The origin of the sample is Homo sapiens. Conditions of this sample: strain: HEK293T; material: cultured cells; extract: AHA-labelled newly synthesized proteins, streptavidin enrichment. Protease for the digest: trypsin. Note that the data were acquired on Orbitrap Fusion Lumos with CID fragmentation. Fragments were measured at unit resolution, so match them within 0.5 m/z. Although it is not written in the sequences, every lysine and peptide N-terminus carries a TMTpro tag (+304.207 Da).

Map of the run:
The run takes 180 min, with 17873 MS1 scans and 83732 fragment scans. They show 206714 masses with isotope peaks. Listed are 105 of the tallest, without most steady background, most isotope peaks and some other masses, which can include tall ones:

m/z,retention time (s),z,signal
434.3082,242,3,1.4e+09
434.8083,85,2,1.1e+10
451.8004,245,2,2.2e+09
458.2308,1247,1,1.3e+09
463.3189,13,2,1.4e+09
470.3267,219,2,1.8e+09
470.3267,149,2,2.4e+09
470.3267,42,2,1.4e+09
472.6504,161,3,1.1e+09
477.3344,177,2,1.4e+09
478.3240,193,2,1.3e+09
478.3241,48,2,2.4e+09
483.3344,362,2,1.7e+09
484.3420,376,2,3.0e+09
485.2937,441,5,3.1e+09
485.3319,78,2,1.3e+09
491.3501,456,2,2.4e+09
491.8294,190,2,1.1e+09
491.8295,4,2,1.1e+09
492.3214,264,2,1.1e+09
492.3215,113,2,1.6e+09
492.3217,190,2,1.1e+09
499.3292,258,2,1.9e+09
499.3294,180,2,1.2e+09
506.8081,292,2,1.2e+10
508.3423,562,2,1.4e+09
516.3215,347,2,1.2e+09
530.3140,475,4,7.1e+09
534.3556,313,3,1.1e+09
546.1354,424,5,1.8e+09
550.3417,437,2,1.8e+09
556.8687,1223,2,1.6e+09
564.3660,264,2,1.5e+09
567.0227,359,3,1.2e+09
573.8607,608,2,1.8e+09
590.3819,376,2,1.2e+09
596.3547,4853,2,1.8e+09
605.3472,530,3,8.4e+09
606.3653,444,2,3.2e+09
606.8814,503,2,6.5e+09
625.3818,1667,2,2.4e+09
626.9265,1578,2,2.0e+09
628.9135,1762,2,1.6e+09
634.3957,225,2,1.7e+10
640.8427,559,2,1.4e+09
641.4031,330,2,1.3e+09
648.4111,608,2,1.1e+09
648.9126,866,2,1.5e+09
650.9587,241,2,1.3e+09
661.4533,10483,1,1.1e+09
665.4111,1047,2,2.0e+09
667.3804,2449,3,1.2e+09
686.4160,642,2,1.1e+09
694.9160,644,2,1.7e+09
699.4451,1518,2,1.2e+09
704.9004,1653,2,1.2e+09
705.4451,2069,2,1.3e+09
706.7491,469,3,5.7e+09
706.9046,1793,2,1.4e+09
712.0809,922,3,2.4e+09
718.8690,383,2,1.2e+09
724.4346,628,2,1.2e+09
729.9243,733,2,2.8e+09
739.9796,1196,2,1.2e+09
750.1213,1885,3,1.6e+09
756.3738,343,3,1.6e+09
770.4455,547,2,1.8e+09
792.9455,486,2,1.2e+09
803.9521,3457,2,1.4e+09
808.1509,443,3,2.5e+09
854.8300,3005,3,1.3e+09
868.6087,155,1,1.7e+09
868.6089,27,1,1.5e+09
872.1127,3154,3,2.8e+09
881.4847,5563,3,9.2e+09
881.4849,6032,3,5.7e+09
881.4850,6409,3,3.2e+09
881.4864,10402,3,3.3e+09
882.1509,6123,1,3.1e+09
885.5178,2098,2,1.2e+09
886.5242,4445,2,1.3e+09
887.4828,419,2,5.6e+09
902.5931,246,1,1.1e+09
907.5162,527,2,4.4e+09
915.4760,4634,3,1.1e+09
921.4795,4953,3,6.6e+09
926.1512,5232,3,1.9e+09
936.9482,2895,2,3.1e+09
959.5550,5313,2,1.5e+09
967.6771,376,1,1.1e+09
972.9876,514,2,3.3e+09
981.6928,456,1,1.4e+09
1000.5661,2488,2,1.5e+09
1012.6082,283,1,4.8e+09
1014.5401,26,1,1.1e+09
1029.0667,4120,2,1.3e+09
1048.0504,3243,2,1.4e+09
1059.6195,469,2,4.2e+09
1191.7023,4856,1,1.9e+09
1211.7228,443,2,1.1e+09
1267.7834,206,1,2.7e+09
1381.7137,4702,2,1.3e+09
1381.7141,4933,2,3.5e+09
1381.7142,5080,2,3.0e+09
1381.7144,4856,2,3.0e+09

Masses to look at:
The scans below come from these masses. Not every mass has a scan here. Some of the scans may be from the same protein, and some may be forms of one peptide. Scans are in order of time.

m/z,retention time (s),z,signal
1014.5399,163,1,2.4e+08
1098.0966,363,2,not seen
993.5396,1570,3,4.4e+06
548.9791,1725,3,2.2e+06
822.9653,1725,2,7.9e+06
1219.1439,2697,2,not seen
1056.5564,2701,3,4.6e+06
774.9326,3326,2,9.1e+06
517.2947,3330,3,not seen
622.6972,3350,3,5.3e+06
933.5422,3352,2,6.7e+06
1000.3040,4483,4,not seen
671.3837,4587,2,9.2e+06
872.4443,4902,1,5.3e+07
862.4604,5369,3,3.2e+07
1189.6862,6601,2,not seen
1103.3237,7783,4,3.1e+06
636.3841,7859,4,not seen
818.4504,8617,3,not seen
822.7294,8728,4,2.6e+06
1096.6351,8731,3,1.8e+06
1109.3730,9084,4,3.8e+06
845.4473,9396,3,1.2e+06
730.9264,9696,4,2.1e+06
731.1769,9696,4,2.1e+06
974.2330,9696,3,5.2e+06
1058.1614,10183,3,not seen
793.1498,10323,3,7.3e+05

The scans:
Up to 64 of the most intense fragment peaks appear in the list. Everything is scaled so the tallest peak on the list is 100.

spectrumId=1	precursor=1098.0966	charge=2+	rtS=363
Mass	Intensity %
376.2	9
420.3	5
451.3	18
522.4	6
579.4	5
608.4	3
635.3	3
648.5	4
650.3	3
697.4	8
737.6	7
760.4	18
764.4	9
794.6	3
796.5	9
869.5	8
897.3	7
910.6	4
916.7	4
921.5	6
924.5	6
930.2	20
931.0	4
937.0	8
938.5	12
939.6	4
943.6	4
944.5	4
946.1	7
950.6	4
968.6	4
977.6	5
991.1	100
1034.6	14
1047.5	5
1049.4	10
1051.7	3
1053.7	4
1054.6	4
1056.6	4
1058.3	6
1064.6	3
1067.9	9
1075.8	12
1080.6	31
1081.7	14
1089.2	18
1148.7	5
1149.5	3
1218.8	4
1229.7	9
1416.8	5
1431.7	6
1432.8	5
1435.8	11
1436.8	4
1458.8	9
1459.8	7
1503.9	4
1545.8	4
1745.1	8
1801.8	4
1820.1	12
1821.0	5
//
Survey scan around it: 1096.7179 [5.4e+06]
Suggested sequence: APTADTQTQNVNQAK, 99%
Protein: Melanoma-associated antigen D1 (MAGED1, Q9Y5V3)
Fragment annotation: 376.2: b(1), 451.3: y(1), 522.4: y(2), 650.3: y(3), 760.4: b(5), 764.4: y(4), 910.6: y(14)^2, 977.6: y(6), 1089.2: p-18^2, 1431.7: b(11), 1432.8: b(11) M+1, 1435.8: y(10), 1436.8: y(10) M+1, 1545.8: b(12)

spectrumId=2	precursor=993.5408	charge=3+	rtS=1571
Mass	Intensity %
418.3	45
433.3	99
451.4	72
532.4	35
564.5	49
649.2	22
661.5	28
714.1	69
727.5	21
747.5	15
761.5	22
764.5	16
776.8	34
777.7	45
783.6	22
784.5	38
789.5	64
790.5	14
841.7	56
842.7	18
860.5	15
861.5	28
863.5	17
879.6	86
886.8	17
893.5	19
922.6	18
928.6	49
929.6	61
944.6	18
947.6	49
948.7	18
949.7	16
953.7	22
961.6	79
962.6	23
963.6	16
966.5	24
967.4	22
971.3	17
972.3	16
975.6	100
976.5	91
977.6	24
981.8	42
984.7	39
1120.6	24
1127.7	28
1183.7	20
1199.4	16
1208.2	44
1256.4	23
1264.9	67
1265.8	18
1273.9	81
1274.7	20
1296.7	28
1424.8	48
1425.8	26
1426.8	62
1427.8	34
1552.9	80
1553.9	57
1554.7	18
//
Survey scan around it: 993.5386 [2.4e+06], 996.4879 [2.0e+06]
Suggested sequence: QPGPVTNGQLQQPTTGAASGGYIK, 99%
Protein: Synaptosomal-associated protein 23 (SNAP23, O00161)
Fragment annotation: 433.3: b(1), 451.4: y(1), 564.5: y(2), 714.1: y(12)^2, 727.5: y(3), 776.8: b(12)^2, 783.6: b(5), 784.5: y(4), 841.7: y(5), 842.7: y(5) M+1, 928.6: y(6), 953.7: y(16)-18^2, 1127.7: y(9), 1183.7: b(9), 1199.4: b(22)-18^2, 1208.2: b(22)^2, 1264.9: b(23)^2, 1273.9: y(23)^2, 1296.7: b(10), 1424.8: b(11), 1425.8: b(11) M+1, 1426.8: y(12), 1427.8: y(12) M+1, 1552.9: b(12), 1553.9: b(12) M+1

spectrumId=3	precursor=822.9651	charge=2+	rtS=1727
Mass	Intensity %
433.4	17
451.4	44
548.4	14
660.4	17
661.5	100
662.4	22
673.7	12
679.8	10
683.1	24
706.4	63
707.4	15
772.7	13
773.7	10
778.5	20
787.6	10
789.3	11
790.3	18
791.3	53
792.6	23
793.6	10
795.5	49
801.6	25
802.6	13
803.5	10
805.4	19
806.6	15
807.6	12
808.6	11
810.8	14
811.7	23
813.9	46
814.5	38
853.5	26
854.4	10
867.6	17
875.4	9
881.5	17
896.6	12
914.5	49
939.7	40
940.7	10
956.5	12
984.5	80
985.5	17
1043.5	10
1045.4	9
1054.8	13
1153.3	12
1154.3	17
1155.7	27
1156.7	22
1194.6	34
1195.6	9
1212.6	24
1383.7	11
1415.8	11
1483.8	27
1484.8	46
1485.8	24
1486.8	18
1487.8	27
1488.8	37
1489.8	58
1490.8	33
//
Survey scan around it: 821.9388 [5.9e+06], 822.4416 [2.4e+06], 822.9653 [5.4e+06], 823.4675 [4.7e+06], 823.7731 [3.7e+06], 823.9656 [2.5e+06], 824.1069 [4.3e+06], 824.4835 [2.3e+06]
Suggested sequence: QSADFMPLK, 99%
Protein: Atypical kinase COQ8A, mitochondrial (COQ8A, Q8NI60)
Fragment annotation: 433.4: b(1) or y(1)-18, 451.4: y(1), 661.5: y(3), 662.4: y(3) M+1, 706.4: b(4), 707.4: b(4) M+1, 792.6: y(4), 793.6: y(4) M+1, 813.9: p-18^2, 853.5: b(5), 854.4: b(5) M+1, 939.7: y(5), 940.7: y(5) M+1, 956.5: a(6), 984.5: b(6), 985.5: b(6) M+1, 1054.8: y(6), 1194.6: b(8), 1212.6: y(8)

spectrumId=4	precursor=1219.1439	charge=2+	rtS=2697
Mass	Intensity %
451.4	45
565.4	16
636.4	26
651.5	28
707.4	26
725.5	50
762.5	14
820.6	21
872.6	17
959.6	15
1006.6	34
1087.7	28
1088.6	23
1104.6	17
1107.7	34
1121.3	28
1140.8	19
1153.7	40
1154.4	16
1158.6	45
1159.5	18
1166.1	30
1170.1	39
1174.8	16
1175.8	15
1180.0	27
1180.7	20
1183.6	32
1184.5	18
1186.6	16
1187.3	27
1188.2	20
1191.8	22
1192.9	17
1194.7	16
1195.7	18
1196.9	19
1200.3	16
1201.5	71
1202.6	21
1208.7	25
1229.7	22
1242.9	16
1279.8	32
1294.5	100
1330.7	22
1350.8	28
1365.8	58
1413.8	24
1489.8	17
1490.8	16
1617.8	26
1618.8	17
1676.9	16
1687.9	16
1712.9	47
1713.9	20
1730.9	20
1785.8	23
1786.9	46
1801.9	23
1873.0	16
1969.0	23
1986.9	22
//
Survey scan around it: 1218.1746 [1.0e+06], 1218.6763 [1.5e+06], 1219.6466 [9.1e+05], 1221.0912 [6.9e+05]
Suggested sequence: AAYDFSQAATTGELAANK, 99%
Protein: Melanoma-associated antigen D1 (MAGED1, Q9Y5V3)
Fragment annotation: 451.4: y(1), 565.4: y(2), 636.4: y(3), 707.4: y(4) or b(4)-18, 725.5: b(4), 820.6: y(5), 872.6: b(5), 959.6: b(6), 1006.6: y(7), 1087.7: b(7), 1088.6: b(7) M+1, 1107.7: y(8), 1158.6: b(8), 1159.5: b(8) M+1, 1208.7: y(9), 1229.7: b(9), 1279.8: y(10), 1330.7: b(10), 1350.8: y(11), 1413.8: b(11)-18, 1617.8: b(13), 1618.8: b(13) M+1, 1712.9: y(14), 1713.9: y(14) M+1, 1730.9: b(14), 1801.9: b(15), 1873.0: b(16), 1969.0: b(17)-18, 1986.9: b(17)

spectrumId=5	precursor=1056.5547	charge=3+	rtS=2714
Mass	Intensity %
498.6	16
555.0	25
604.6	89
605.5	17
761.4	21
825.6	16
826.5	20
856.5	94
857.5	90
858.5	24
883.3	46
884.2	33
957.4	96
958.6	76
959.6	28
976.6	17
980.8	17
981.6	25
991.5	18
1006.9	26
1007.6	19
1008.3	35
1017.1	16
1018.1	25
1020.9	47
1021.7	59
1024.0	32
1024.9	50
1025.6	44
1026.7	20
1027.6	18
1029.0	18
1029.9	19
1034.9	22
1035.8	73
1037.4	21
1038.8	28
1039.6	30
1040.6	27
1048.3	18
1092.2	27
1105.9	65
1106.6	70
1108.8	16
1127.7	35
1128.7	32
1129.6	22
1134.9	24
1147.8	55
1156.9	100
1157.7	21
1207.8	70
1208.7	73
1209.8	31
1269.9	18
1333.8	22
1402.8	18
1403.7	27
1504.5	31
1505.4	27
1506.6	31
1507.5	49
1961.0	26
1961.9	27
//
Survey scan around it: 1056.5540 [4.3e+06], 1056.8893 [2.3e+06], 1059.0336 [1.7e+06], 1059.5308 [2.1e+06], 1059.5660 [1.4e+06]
Suggested sequence: KEELVPSEEDFQGITPGAQGPSSR selected as M+1, 50%; else KEELVPSEEDFQ(deam)GITPGAQGPSSR, 30%
Deamidation and a 13C precursor both add about 1 Da.
Protein: E3 ubiquitin-protein ligase BRE1B (RNF40, O75150), if the peptide is right
Fragment annotation under the best match: 498.6: b(3)^2, 555.0: b(4)^2, 604.6: b(5)^2, 761.4: b(8)^2, 825.6: b(9)^2, 856.5: y(9), 883.3: b(10)^2, 957.4: y(10), 980.8: y(19)^2, 1020.9: b(12)^2, 1029.9: y(20)^2, 1105.9: b(14)^2, 1108.8: b(4), 1127.7: y(12), 1207.8: b(5), 1402.8: y(14)

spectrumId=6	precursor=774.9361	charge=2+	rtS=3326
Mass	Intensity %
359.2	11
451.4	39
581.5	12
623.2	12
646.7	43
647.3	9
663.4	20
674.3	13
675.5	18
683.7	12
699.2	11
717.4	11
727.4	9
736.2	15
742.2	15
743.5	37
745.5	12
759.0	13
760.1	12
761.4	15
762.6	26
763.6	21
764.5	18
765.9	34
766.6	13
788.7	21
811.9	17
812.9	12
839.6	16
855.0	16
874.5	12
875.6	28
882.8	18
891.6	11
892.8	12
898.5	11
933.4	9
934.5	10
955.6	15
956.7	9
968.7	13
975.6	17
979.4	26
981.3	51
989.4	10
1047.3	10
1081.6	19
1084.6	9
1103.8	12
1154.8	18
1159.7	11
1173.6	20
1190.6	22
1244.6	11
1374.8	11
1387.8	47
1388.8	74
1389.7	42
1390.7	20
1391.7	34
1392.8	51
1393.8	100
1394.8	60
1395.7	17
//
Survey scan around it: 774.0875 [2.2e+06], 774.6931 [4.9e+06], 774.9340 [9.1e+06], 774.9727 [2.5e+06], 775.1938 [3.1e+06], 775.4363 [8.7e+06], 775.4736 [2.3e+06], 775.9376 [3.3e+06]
Suggested sequence: ASEAVLWEALR, 90%
Protein: Melanoma-associated antigen D1 (MAGED1, Q9Y5V3) (or a close relative)
Fragment annotation: 359.2: y(3), 663.4: b(4), 674.3: y(5), 762.6: b(5), 765.9: p-18^2, 875.6: b(6), 1173.6: y(10), 1190.6: b(8), 1374.8: b(10)

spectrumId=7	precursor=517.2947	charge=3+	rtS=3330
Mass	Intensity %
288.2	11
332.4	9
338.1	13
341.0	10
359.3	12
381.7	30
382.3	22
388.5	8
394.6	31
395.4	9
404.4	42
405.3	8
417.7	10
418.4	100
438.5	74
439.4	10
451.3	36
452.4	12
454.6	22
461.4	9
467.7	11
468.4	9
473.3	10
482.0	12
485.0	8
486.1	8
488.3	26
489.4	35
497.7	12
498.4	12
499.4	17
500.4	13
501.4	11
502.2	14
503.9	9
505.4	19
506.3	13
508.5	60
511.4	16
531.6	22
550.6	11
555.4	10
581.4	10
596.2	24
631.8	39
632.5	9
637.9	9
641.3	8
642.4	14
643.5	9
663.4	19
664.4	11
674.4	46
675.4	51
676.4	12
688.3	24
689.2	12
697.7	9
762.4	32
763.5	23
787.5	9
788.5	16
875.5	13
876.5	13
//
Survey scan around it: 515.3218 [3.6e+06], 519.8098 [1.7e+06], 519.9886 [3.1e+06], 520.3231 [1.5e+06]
Suggested sequence: ASEAVLWEALR selected as M+1, 90%
Protein: Melanoma-associated antigen D1 (MAGED1, Q9Y5V3) (or a close relative)
Fragment annotation: 288.2: y(2), 359.3: y(3), 381.7: b(5)^2, 394.6: y(6)^2, 438.5: b(6)^2, 488.3: y(4), 531.6: b(7)^2, 631.8: b(9)^2, 663.4: b(4), 674.4: y(5), 762.4: b(5), 787.5: y(6), 875.5: b(6)

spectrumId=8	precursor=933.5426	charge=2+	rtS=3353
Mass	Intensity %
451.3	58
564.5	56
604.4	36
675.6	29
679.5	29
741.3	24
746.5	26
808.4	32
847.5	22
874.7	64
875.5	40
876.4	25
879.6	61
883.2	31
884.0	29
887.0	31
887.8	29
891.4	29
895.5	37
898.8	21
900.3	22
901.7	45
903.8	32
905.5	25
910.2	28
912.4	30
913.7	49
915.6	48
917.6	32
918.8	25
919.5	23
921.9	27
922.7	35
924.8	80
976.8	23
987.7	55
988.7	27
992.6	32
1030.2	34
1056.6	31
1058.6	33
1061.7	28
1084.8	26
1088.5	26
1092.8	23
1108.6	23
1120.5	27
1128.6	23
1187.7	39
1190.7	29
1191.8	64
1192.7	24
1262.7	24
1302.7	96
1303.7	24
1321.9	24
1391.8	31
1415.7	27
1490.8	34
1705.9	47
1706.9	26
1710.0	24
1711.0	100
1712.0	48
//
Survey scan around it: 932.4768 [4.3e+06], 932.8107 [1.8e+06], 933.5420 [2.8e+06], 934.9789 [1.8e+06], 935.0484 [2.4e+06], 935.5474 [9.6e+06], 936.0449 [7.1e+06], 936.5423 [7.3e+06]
Suggested sequence: AVEAAQLAEDLK, 99%
Protein: E3 ubiquitin-protein ligase BRE1B (RNF40, O75150)
Fragment annotation: 451.3: y(1), 564.5: y(2), 604.4: b(3), 675.6: b(4), 679.5: y(3), 746.5: b(5), 808.4: y(4), 874.7: b(6), 875.5: b(6) M+1, 879.6: y(5), 924.8: p-18^2, 987.7: b(7), 988.7: b(7) M+1, 992.6: y(6), 1058.6: b(8), 1187.7: b(9), 1191.8: y(8), 1192.7: y(8) M+1, 1262.7: y(9), 1302.7: b(10), 1303.7: b(10) M+1, 1391.8: y(10), 1415.7: b(11), 1490.8: y(11)

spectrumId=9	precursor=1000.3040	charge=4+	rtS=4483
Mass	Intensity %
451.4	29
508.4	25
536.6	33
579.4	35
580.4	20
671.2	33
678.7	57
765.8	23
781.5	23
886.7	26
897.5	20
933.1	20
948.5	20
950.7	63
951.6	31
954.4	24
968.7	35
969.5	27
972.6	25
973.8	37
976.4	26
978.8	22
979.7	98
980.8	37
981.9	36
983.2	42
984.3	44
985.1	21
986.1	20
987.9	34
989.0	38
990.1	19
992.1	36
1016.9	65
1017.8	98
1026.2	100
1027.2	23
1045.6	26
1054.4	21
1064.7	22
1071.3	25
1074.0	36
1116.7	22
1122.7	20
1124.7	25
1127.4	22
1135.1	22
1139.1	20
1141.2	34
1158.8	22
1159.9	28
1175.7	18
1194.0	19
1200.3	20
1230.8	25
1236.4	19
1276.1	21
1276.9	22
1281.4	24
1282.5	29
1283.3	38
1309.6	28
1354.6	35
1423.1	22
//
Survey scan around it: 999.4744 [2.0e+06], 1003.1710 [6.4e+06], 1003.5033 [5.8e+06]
Suggested sequence: SQPLQNVSTVLQKPN(deam)PLYNQNTDMVQK, 25%; else SQPLQNVSTVLQKPNPLYNQNTDMVQK selected as M+1, 15%; else SQPLQN(deam)VSTVLQKPNPLYNQNTDMVQK, 10%; else SQPLQNVSTVLQ(deam)KPNPLYNQNTDMVQK, 10%
Protein: Isoform 2 of Clathrin interactor 1 (CLINT1, Q14677-2), if the peptide is right
Fragment annotation under the best match: 451.4: y(1), 579.4: y(2), 678.7: y(3), 972.6: b(6), 984.3: y(14)^2, 1016.9: b(13)^2, 1122.7: b(15)^2 or y(7)-17, 1158.8: b(8), 1200.3: y(15)^2, 1309.6: b(18)^2

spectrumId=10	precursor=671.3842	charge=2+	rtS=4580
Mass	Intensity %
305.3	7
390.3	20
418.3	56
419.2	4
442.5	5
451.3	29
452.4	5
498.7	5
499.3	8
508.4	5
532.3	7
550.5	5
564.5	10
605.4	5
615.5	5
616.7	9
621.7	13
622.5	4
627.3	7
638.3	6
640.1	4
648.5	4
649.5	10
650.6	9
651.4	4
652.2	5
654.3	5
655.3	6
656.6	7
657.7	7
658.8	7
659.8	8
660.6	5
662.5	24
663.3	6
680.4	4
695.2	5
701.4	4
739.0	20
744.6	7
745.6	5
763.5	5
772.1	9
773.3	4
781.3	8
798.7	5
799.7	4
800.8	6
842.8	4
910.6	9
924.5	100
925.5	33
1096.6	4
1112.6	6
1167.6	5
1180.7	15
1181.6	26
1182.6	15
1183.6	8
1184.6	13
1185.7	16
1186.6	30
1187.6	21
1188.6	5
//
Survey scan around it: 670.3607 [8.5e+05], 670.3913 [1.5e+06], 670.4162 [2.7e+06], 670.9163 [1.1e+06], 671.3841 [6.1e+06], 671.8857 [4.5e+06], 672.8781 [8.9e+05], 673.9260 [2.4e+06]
Suggested sequence: IPFTFWAR, 95%
Protein: Melanoma-associated antigen D1 (MAGED1, Q9Y5V3)
Fragment annotation: 390.3: a(1), 418.3: b(1), 419.2: b(1) M+1, 680.4: y(5), 763.5: b(4), 910.6: b(5), 924.5: y(7), 925.5: y(7) M+1, 1096.6: b(6), 1167.6: b(7)

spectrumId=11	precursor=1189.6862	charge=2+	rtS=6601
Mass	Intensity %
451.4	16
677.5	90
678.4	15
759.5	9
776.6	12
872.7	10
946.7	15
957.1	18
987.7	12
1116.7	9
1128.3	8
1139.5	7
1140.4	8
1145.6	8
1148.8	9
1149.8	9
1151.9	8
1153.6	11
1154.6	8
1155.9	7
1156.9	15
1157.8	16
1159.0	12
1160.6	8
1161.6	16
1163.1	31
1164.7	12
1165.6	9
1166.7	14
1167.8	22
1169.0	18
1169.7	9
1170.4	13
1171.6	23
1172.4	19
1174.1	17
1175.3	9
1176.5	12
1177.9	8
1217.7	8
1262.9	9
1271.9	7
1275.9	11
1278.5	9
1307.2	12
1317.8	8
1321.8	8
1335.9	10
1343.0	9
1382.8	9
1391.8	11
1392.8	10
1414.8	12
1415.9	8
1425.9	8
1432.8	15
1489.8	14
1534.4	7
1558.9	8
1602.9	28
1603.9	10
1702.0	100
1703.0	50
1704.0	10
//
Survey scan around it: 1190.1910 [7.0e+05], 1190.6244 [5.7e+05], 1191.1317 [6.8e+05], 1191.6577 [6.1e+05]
Suggested sequence: ILVELDETSQGLVPEK, 99%
Protein: Disks large-associated protein 5 (DLGAP5, Q15398)
Fragment annotation: 451.4: y(1), 677.5: y(3), 678.4: y(3) M+1, 759.5: b(4), 776.6: y(4), 872.7: b(5), 946.7: y(6), 987.7: b(6), 1116.7: b(7), 1161.6: y(8), 1217.7: b(8), 1262.9: y(9), 1391.8: y(10), 1392.8: y(10) M+1, 1414.8: b(10)-18, 1432.8: b(10), 1489.8: b(11), 1602.9: b(12), 1603.9: b(12) M+1, 1702.0: b(13), 1703.0: b(13) M+1

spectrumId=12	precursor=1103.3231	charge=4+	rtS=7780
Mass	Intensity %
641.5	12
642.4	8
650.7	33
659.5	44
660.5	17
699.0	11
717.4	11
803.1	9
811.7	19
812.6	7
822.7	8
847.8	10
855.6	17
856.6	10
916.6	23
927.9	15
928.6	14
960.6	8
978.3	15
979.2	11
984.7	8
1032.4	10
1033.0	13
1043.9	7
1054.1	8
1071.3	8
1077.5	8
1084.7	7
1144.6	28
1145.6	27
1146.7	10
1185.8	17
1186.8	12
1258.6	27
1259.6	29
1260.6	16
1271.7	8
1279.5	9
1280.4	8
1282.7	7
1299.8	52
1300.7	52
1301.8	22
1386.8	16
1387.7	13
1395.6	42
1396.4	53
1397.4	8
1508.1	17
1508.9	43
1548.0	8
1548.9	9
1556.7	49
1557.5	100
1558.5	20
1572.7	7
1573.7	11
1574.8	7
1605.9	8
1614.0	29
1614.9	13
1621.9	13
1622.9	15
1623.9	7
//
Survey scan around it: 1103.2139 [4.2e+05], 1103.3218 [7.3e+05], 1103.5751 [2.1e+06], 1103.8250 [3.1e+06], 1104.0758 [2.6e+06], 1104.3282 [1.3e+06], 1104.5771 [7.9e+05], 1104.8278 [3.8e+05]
Suggested sequence: SAPVPVTTQNPPGAPPNVLWQTPLAWQNPSGWQNQTAR, 90%
Protein: Melanoma-associated antigen D1 (MAGED1, Q9Y5V3)
Fragment annotation: 650.7: b(10)^2, 659.5: b(4), 660.5: b(4) M+1, 717.4: y(6), 822.7: y(14)^2, 855.6: b(6), 856.6: b(6) M+1, 960.6: y(8), 978.3: y(17)^2, 1144.6: y(10), 1185.8: b(9), 1186.8: b(9) M+1, 1258.6: y(11), 1271.7: a(10), 1279.5: b(22)^2, 1282.7: b(10)-17, 1299.8: b(10), 1300.7: b(10) M+1, 1386.8: y(12), 1387.7: y(12) M+1, 1395.6: y(24)^2, 1508.1: y(27)^2, 1556.7: y(28)^2, 1572.7: y(13), 1621.9: b(14), 1622.9: b(14) M+1

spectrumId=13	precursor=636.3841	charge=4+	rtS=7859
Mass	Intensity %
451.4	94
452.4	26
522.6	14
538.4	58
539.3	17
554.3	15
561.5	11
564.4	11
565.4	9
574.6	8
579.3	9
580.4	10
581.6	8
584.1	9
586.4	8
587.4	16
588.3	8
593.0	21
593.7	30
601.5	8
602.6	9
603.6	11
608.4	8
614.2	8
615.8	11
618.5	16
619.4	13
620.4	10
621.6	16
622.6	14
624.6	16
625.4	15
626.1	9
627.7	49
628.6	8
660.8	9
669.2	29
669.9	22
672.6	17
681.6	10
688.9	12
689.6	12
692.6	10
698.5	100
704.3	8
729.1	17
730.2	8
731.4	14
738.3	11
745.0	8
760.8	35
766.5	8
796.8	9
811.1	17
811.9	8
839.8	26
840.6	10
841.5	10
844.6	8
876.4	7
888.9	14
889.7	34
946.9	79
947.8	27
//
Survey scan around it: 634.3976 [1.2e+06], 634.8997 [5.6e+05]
Suggested sequence: LLAELPASVHALTGVDLSK, 99%
Protein: Flotillin-2 (FLOT2, Q14254)
Fragment annotation: 451.4: y(1), 452.4: y(1) M+1, 538.4: y(2), 539.3: y(2) M+1, 704.3: b(11)^2, 731.4: b(4), 760.8: b(12)^2, 766.5: y(4), 811.1: b(13)^2, 839.8: b(14)^2, 844.6: b(5), 946.9: b(16)^2

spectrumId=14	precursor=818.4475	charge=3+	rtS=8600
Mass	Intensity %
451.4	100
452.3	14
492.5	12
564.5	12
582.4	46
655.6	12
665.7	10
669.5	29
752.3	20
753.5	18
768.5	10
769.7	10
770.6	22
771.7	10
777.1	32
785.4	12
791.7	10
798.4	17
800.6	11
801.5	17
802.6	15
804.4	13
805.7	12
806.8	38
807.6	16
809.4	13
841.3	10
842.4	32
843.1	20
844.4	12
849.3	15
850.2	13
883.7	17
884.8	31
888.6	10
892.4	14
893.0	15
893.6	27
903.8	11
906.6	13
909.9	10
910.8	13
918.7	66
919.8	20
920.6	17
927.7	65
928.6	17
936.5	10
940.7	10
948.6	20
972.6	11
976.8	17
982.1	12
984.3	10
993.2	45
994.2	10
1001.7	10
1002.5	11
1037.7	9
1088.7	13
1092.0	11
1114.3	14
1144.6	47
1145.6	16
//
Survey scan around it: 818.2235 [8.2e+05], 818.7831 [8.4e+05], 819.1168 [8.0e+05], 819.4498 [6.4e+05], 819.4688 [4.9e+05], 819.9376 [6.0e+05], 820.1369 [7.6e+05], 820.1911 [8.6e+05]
Suggested sequence: YGEFFPVPESILTSMK, 99%
Protein: Tryptophan--tRNA ligase, mitochondrial (WARS2, Q9UGM6)
Fragment annotation: 451.4: y(1), 452.3: y(1) M+1, 582.4: y(2), 655.6: y(9)^2, 669.5: y(3), 753.5: y(11)^2 or y(4)-17, 770.6: y(4), 771.7: y(4) M+1, 777.1: b(11)-18^2, 801.5: b(4), 842.4: b(12)^2, 883.7: y(5), 893.0: b(13)^2, 927.7: b(14)-18^2, 936.5: b(14)^2, 948.6: b(5), 993.2: b(15)-18^2, 1144.6: b(7), 1145.6: b(7) M+1

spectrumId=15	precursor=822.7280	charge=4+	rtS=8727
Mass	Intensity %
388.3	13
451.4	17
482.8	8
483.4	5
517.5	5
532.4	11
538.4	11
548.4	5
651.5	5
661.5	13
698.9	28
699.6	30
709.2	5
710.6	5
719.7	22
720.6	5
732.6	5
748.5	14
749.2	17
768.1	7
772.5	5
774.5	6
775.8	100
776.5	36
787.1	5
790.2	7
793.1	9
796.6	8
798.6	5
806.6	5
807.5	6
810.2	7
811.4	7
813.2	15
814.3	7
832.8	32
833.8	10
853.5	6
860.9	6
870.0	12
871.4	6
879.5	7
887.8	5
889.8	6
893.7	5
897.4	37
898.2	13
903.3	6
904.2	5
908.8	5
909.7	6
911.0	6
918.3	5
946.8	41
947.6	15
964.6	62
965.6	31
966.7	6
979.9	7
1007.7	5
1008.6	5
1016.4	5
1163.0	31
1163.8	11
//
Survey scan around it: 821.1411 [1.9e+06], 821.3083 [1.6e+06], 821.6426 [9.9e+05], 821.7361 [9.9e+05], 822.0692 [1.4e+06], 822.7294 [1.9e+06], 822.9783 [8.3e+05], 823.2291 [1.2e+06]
Suggested sequence: LVSAGFQTAEELLEVKPSELSK, 99%
Protein: DNA repair protein RAD51 homolog 3 (RAD51C, O43502)
Fragment annotation: 451.4: y(1), 517.5: b(2), 538.4: y(2), 651.5: y(3), 698.9: y(7)^2, 719.7: b(11)^2, 732.6: b(5), 748.5: y(8)^2, 775.8: b(12)^2, 813.2: y(9)^2, 832.8: b(13)^2, 879.5: b(6), 897.4: b(14)^2, 946.8: b(15)^2, 964.6: y(6), 965.6: y(6) M+1, 1007.7: b(7), 1163.0: b(16)^2

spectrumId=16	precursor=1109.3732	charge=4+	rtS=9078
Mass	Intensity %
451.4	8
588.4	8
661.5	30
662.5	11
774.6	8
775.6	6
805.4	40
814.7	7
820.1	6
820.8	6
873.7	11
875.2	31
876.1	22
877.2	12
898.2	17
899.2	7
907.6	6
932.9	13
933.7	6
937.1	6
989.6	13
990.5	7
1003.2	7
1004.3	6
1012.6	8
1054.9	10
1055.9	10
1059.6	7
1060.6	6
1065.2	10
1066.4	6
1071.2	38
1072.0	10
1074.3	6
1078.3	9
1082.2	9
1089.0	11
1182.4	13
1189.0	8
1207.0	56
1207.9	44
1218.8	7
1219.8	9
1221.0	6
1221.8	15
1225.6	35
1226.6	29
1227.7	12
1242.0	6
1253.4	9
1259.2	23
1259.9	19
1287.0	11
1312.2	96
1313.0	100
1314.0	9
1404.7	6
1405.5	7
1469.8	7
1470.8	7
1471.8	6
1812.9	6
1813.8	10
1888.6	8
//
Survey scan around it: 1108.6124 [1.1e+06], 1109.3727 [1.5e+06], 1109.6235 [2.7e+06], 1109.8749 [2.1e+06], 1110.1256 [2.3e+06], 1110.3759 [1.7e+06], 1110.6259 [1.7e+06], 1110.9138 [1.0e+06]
Suggested sequence: LSSSFGNLDPFGTGQPLPPLQIPQQTAQHSIVLPLK, 90%
Protein: Protein transport protein Sec31A (SEC31A, O94979)
Fragment annotation: 451.4: y(1), 661.5: y(3), 662.5: y(3) M+1, 774.6: y(4), 820.1: y(12)^2, 873.7: y(5), 875.2: y(21)^3, 932.9: y(14)^2, 1207.0: y(19)^2, 1225.6: b(9), 1226.6: b(9) M+1, 1312.2: y(21)^2, 1404.7: y(23)^2, 1469.8: b(11), 1470.8: b(11) M+1, 1812.9: b(15)

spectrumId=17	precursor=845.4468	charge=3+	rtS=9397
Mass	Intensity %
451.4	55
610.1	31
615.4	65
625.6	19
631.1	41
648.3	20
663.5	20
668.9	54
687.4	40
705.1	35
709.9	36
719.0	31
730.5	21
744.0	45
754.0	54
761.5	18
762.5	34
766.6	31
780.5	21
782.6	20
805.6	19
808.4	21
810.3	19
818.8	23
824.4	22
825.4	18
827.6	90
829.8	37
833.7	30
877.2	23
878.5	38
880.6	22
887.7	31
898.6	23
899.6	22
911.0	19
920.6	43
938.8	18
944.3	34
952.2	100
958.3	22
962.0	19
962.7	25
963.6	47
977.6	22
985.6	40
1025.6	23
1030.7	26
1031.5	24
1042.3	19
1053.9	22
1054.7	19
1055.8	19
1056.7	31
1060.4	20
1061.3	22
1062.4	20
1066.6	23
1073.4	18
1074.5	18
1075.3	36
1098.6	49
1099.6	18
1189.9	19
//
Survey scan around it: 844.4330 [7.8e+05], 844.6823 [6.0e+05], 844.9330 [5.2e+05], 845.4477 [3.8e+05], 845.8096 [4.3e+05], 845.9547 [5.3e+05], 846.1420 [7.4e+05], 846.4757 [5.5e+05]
Suggested sequence: ALEDFTLDNILSHIYYFR, 90%
Protein: DNA repair protein RAD51 homolog 3 (RAD51C, O43502)
Fragment annotation: 648.3: y(4), 663.5: y(10)^2, 709.9: b(10)-18^2, 719.0: b(10)^2, 761.5: y(5), 766.6: b(11)-18^2, 880.6: b(5) or y(6)-18, 887.7: b(13)^2, 898.6: y(6), 944.3: b(14)^2, 985.6: y(7), 1025.6: b(15)^2, 1098.6: y(8), 1099.6: y(8) M+1

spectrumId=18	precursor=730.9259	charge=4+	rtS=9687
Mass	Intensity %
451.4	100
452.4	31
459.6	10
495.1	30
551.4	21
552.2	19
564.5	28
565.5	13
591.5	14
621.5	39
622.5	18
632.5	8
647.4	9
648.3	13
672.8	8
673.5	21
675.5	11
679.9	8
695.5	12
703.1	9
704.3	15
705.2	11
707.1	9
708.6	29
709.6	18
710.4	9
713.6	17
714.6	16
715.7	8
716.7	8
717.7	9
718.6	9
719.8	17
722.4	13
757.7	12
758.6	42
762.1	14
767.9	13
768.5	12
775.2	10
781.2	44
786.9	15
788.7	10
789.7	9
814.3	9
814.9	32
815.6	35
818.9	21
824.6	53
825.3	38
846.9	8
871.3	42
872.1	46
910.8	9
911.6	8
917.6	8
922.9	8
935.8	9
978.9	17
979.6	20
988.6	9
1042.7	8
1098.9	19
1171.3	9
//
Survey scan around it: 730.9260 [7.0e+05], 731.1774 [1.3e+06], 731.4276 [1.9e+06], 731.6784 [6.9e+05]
Suggested sequence: EQLLEALQDLGLLQSGSISGLK, 99%
Protein: U8 snoRNA-decapping enzyme (NUDT16, Q96DE0)
Fragment annotation: 451.4: y(1), 452.4: y(1) M+1, 564.5: y(2), 565.5: y(2) M+1, 621.5: y(3), 622.5: y(3) M+1, 647.4: a(3) or y(10)^2, 675.5: b(3), 704.3: y(11)^2, 708.6: y(4), 788.7: b(4), 814.9: b(12)^2, 846.9: y(14)^2, 871.3: b(13)^2, 910.8: y(15)^2, 917.6: b(5), 978.9: b(15)^2, 988.6: b(6)

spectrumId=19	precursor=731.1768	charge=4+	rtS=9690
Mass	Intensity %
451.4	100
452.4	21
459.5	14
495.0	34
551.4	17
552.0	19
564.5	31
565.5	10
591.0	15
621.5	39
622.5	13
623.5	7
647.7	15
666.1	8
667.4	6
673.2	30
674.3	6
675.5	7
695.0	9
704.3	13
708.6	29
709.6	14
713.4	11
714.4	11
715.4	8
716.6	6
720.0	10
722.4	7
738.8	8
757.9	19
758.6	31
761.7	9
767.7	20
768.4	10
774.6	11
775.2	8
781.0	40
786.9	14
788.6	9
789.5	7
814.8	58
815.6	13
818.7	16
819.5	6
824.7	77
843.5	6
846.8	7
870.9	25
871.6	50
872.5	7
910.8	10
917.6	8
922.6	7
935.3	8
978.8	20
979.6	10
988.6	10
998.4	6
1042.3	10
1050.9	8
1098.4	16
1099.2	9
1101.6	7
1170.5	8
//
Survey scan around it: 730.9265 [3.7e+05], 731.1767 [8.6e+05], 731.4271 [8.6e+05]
Suggested sequence: EQLLEALQDLGLLQSGSISGLK selected as M+1, 95%
Protein: U8 snoRNA-decapping enzyme (NUDT16, Q96DE0)
Fragment annotation: 451.4: y(1), 452.4: y(1) M+1, 495.0: b(6)^2, 564.5: y(2), 565.5: y(2) M+1, 591.0: y(9)^2, 621.5: y(3), 622.5: y(3) M+1, 647.7: y(10)^2 or a(3), 675.5: b(3), 704.3: y(11)^2, 708.6: y(4), 709.6: y(4) M+1, 757.9: b(11)^2, 788.6: b(4), 814.8: b(12)^2, 846.8: y(14)^2, 870.9: b(13)^2, 910.8: y(15)^2, 917.6: b(5), 935.3: b(14)^2, 978.8: b(15)^2, 988.6: b(6), 1050.9: b(17)^2, 1098.4: b(18)-18^2, 1101.6: b(7)

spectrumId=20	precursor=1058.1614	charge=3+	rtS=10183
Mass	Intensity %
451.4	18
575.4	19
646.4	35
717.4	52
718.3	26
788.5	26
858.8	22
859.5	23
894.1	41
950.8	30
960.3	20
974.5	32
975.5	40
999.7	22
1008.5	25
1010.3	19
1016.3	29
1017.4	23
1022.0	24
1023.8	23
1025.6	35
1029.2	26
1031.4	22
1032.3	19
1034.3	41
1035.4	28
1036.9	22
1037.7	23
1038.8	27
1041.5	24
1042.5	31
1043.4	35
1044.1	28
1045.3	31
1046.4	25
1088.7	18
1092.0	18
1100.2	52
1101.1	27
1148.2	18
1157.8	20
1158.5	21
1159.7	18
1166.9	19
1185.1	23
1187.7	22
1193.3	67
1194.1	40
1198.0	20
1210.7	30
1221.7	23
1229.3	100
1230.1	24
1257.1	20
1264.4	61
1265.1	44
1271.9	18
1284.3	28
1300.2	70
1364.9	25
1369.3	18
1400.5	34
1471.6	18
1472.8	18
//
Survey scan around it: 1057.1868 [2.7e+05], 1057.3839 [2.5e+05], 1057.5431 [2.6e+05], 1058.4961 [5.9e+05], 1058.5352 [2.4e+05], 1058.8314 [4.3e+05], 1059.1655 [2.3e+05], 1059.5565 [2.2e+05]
Suggested sequence: DWTAQFM(ox)EAADEALDALDAAAAEAEAR, 90%
Protein: Melanoma-associated antigen D1 (MAGED1, Q9Y5V3)
Fragment annotation: 575.4: y(5), 646.4: y(6), 717.4: y(7), 718.3: y(7) M+1, 788.5: y(8), 859.5: y(9), 894.1: b(13)^2, 950.8: b(14)^2, 974.5: y(10), 1043.4: b(16)^2, 1100.2: b(17)^2, 1157.8: b(18)^2, 1158.5: y(12), 1159.7: y(12) M+1, 1193.3: b(19)^2, 1198.0: y(23)^2, 1264.4: b(21)^2, 1284.3: y(25)^2, 1471.6: b(10), 1472.8: b(10) M+1

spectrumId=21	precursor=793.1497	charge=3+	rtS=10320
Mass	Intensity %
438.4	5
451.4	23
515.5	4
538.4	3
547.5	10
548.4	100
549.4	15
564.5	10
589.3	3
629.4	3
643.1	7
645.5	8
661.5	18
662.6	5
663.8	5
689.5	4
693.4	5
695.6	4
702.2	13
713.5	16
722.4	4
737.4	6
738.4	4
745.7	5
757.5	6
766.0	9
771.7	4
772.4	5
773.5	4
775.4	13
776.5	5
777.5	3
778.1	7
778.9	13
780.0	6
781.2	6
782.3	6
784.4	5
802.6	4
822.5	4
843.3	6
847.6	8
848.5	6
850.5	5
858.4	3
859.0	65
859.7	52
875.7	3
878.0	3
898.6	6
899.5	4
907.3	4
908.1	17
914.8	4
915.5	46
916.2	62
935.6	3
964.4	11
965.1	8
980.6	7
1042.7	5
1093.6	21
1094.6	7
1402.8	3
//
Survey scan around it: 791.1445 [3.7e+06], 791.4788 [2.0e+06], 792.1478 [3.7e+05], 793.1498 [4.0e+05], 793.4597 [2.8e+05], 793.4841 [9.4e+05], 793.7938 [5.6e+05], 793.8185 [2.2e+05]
Suggested sequence: NMILGFLPVLQWLPK, 99%
Protein: Sulfate transporter (SLC26A2, P50443)
Fragment annotation: 451.4: y(1), 538.4: b(7)-18^2, 547.5: b(7)^2, 548.4: y(2), 549.4: y(2) M+1, 643.1: y(8)^2, 645.5: b(9)^2 or b(3)-18, 661.5: y(3), 662.6: y(3) M+1, 702.2: b(10)^2, 766.0: b(11)^2, 847.6: y(4), 859.0: b(12)^2, 914.8: y(13)^2, 915.5: b(13)^2, 964.4: b(14)^2, 980.6: b(6), 1093.6: b(7), 1094.6: b(7) M+1

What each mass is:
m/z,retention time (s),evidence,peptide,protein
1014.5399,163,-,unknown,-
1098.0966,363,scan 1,APTADTQTQNVNQAK,MAGED1
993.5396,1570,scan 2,QPGPVTNGQLQQPTTGAASGGYIK,SNAP23
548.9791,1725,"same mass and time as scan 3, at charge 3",QSADFMPLK,COQ8A
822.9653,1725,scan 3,QSADFMPLK,COQ8A
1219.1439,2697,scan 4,AAYDFSQAATTGELAANK,MAGED1
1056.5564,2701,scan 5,KEELVPSEEDFQGITPGAQGPSSR selected as M+1 (only a guess),"RNF40, if the peptide is right"
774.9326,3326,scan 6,ASEAVLWEALR,MAGED1 (or a close relative)
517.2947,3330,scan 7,ASEAVLWEALR selected as M+1,MAGED1 (or a close relative)
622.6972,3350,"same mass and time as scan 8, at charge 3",AVEAAQLAEDLK,RNF40
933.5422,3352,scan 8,AVEAAQLAEDLK,RNF40
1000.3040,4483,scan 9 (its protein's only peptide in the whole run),SQPLQNVSTVLQKPN(deam)PLYNQNTDMVQK (only a guess),"CLINT1, if the peptide is right (rests on one peptide)"
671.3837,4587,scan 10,IPFTFWAR,MAGED1
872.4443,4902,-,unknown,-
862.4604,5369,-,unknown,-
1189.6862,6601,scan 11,ILVELDETSQGLVPEK,DLGAP5
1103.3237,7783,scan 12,SAPVPVTTQNPPGAPPNVLWQTPLAWQNPSGWQNQTAR,MAGED1
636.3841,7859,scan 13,LLAELPASVHALTGVDLSK,FLOT2
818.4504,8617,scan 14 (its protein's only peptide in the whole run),YGEFFPVPESILTSMK,WARS2 (rests on one peptide)
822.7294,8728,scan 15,LVSAGFQTAEELLEVKPSELSK,RAD51C
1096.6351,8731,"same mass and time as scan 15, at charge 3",LVSAGFQTAEELLEVKPSELSK,RAD51C
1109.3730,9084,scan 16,LSSSFGNLDPFGTGQPLPPLQIPQQTAQHSIVLPLK,SEC31A
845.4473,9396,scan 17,ALEDFTLDNILSHIYYFR,RAD51C
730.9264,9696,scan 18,EQLLEALQDLGLLQSGSISGLK,NUDT16
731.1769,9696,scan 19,EQLLEALQDLGLLQSGSISGLK selected as M+1,NUDT16
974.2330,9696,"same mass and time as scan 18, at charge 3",EQLLEALQDLGLLQSGSISGLK,NUDT16
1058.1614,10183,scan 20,DWTAQFM(ox)EAADEALDALDAAAAEAEAR,MAGED1
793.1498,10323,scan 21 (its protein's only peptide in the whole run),NMILGFLPVLQWLPK,SLC26A2 (rests on one peptide)

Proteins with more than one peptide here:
- Scans 1, 4, 6, 7, 10, 12 and 20: 6 peptides of Melanoma-associated antigen D1 (MAGED1, Q9Y5V3). These scans cover residues 124-141, 190-204, 277-314, 577-587, 661-687 and 730-737 of its 778 residues. 1 of the peptides could also come from a close relative.
- Scans 15 and 17: 2 peptides of DNA repair protein RAD51 homolog 3 (RAD51C, O43502). These scans cover residues 27-48 and 195-212 of its 376 residues.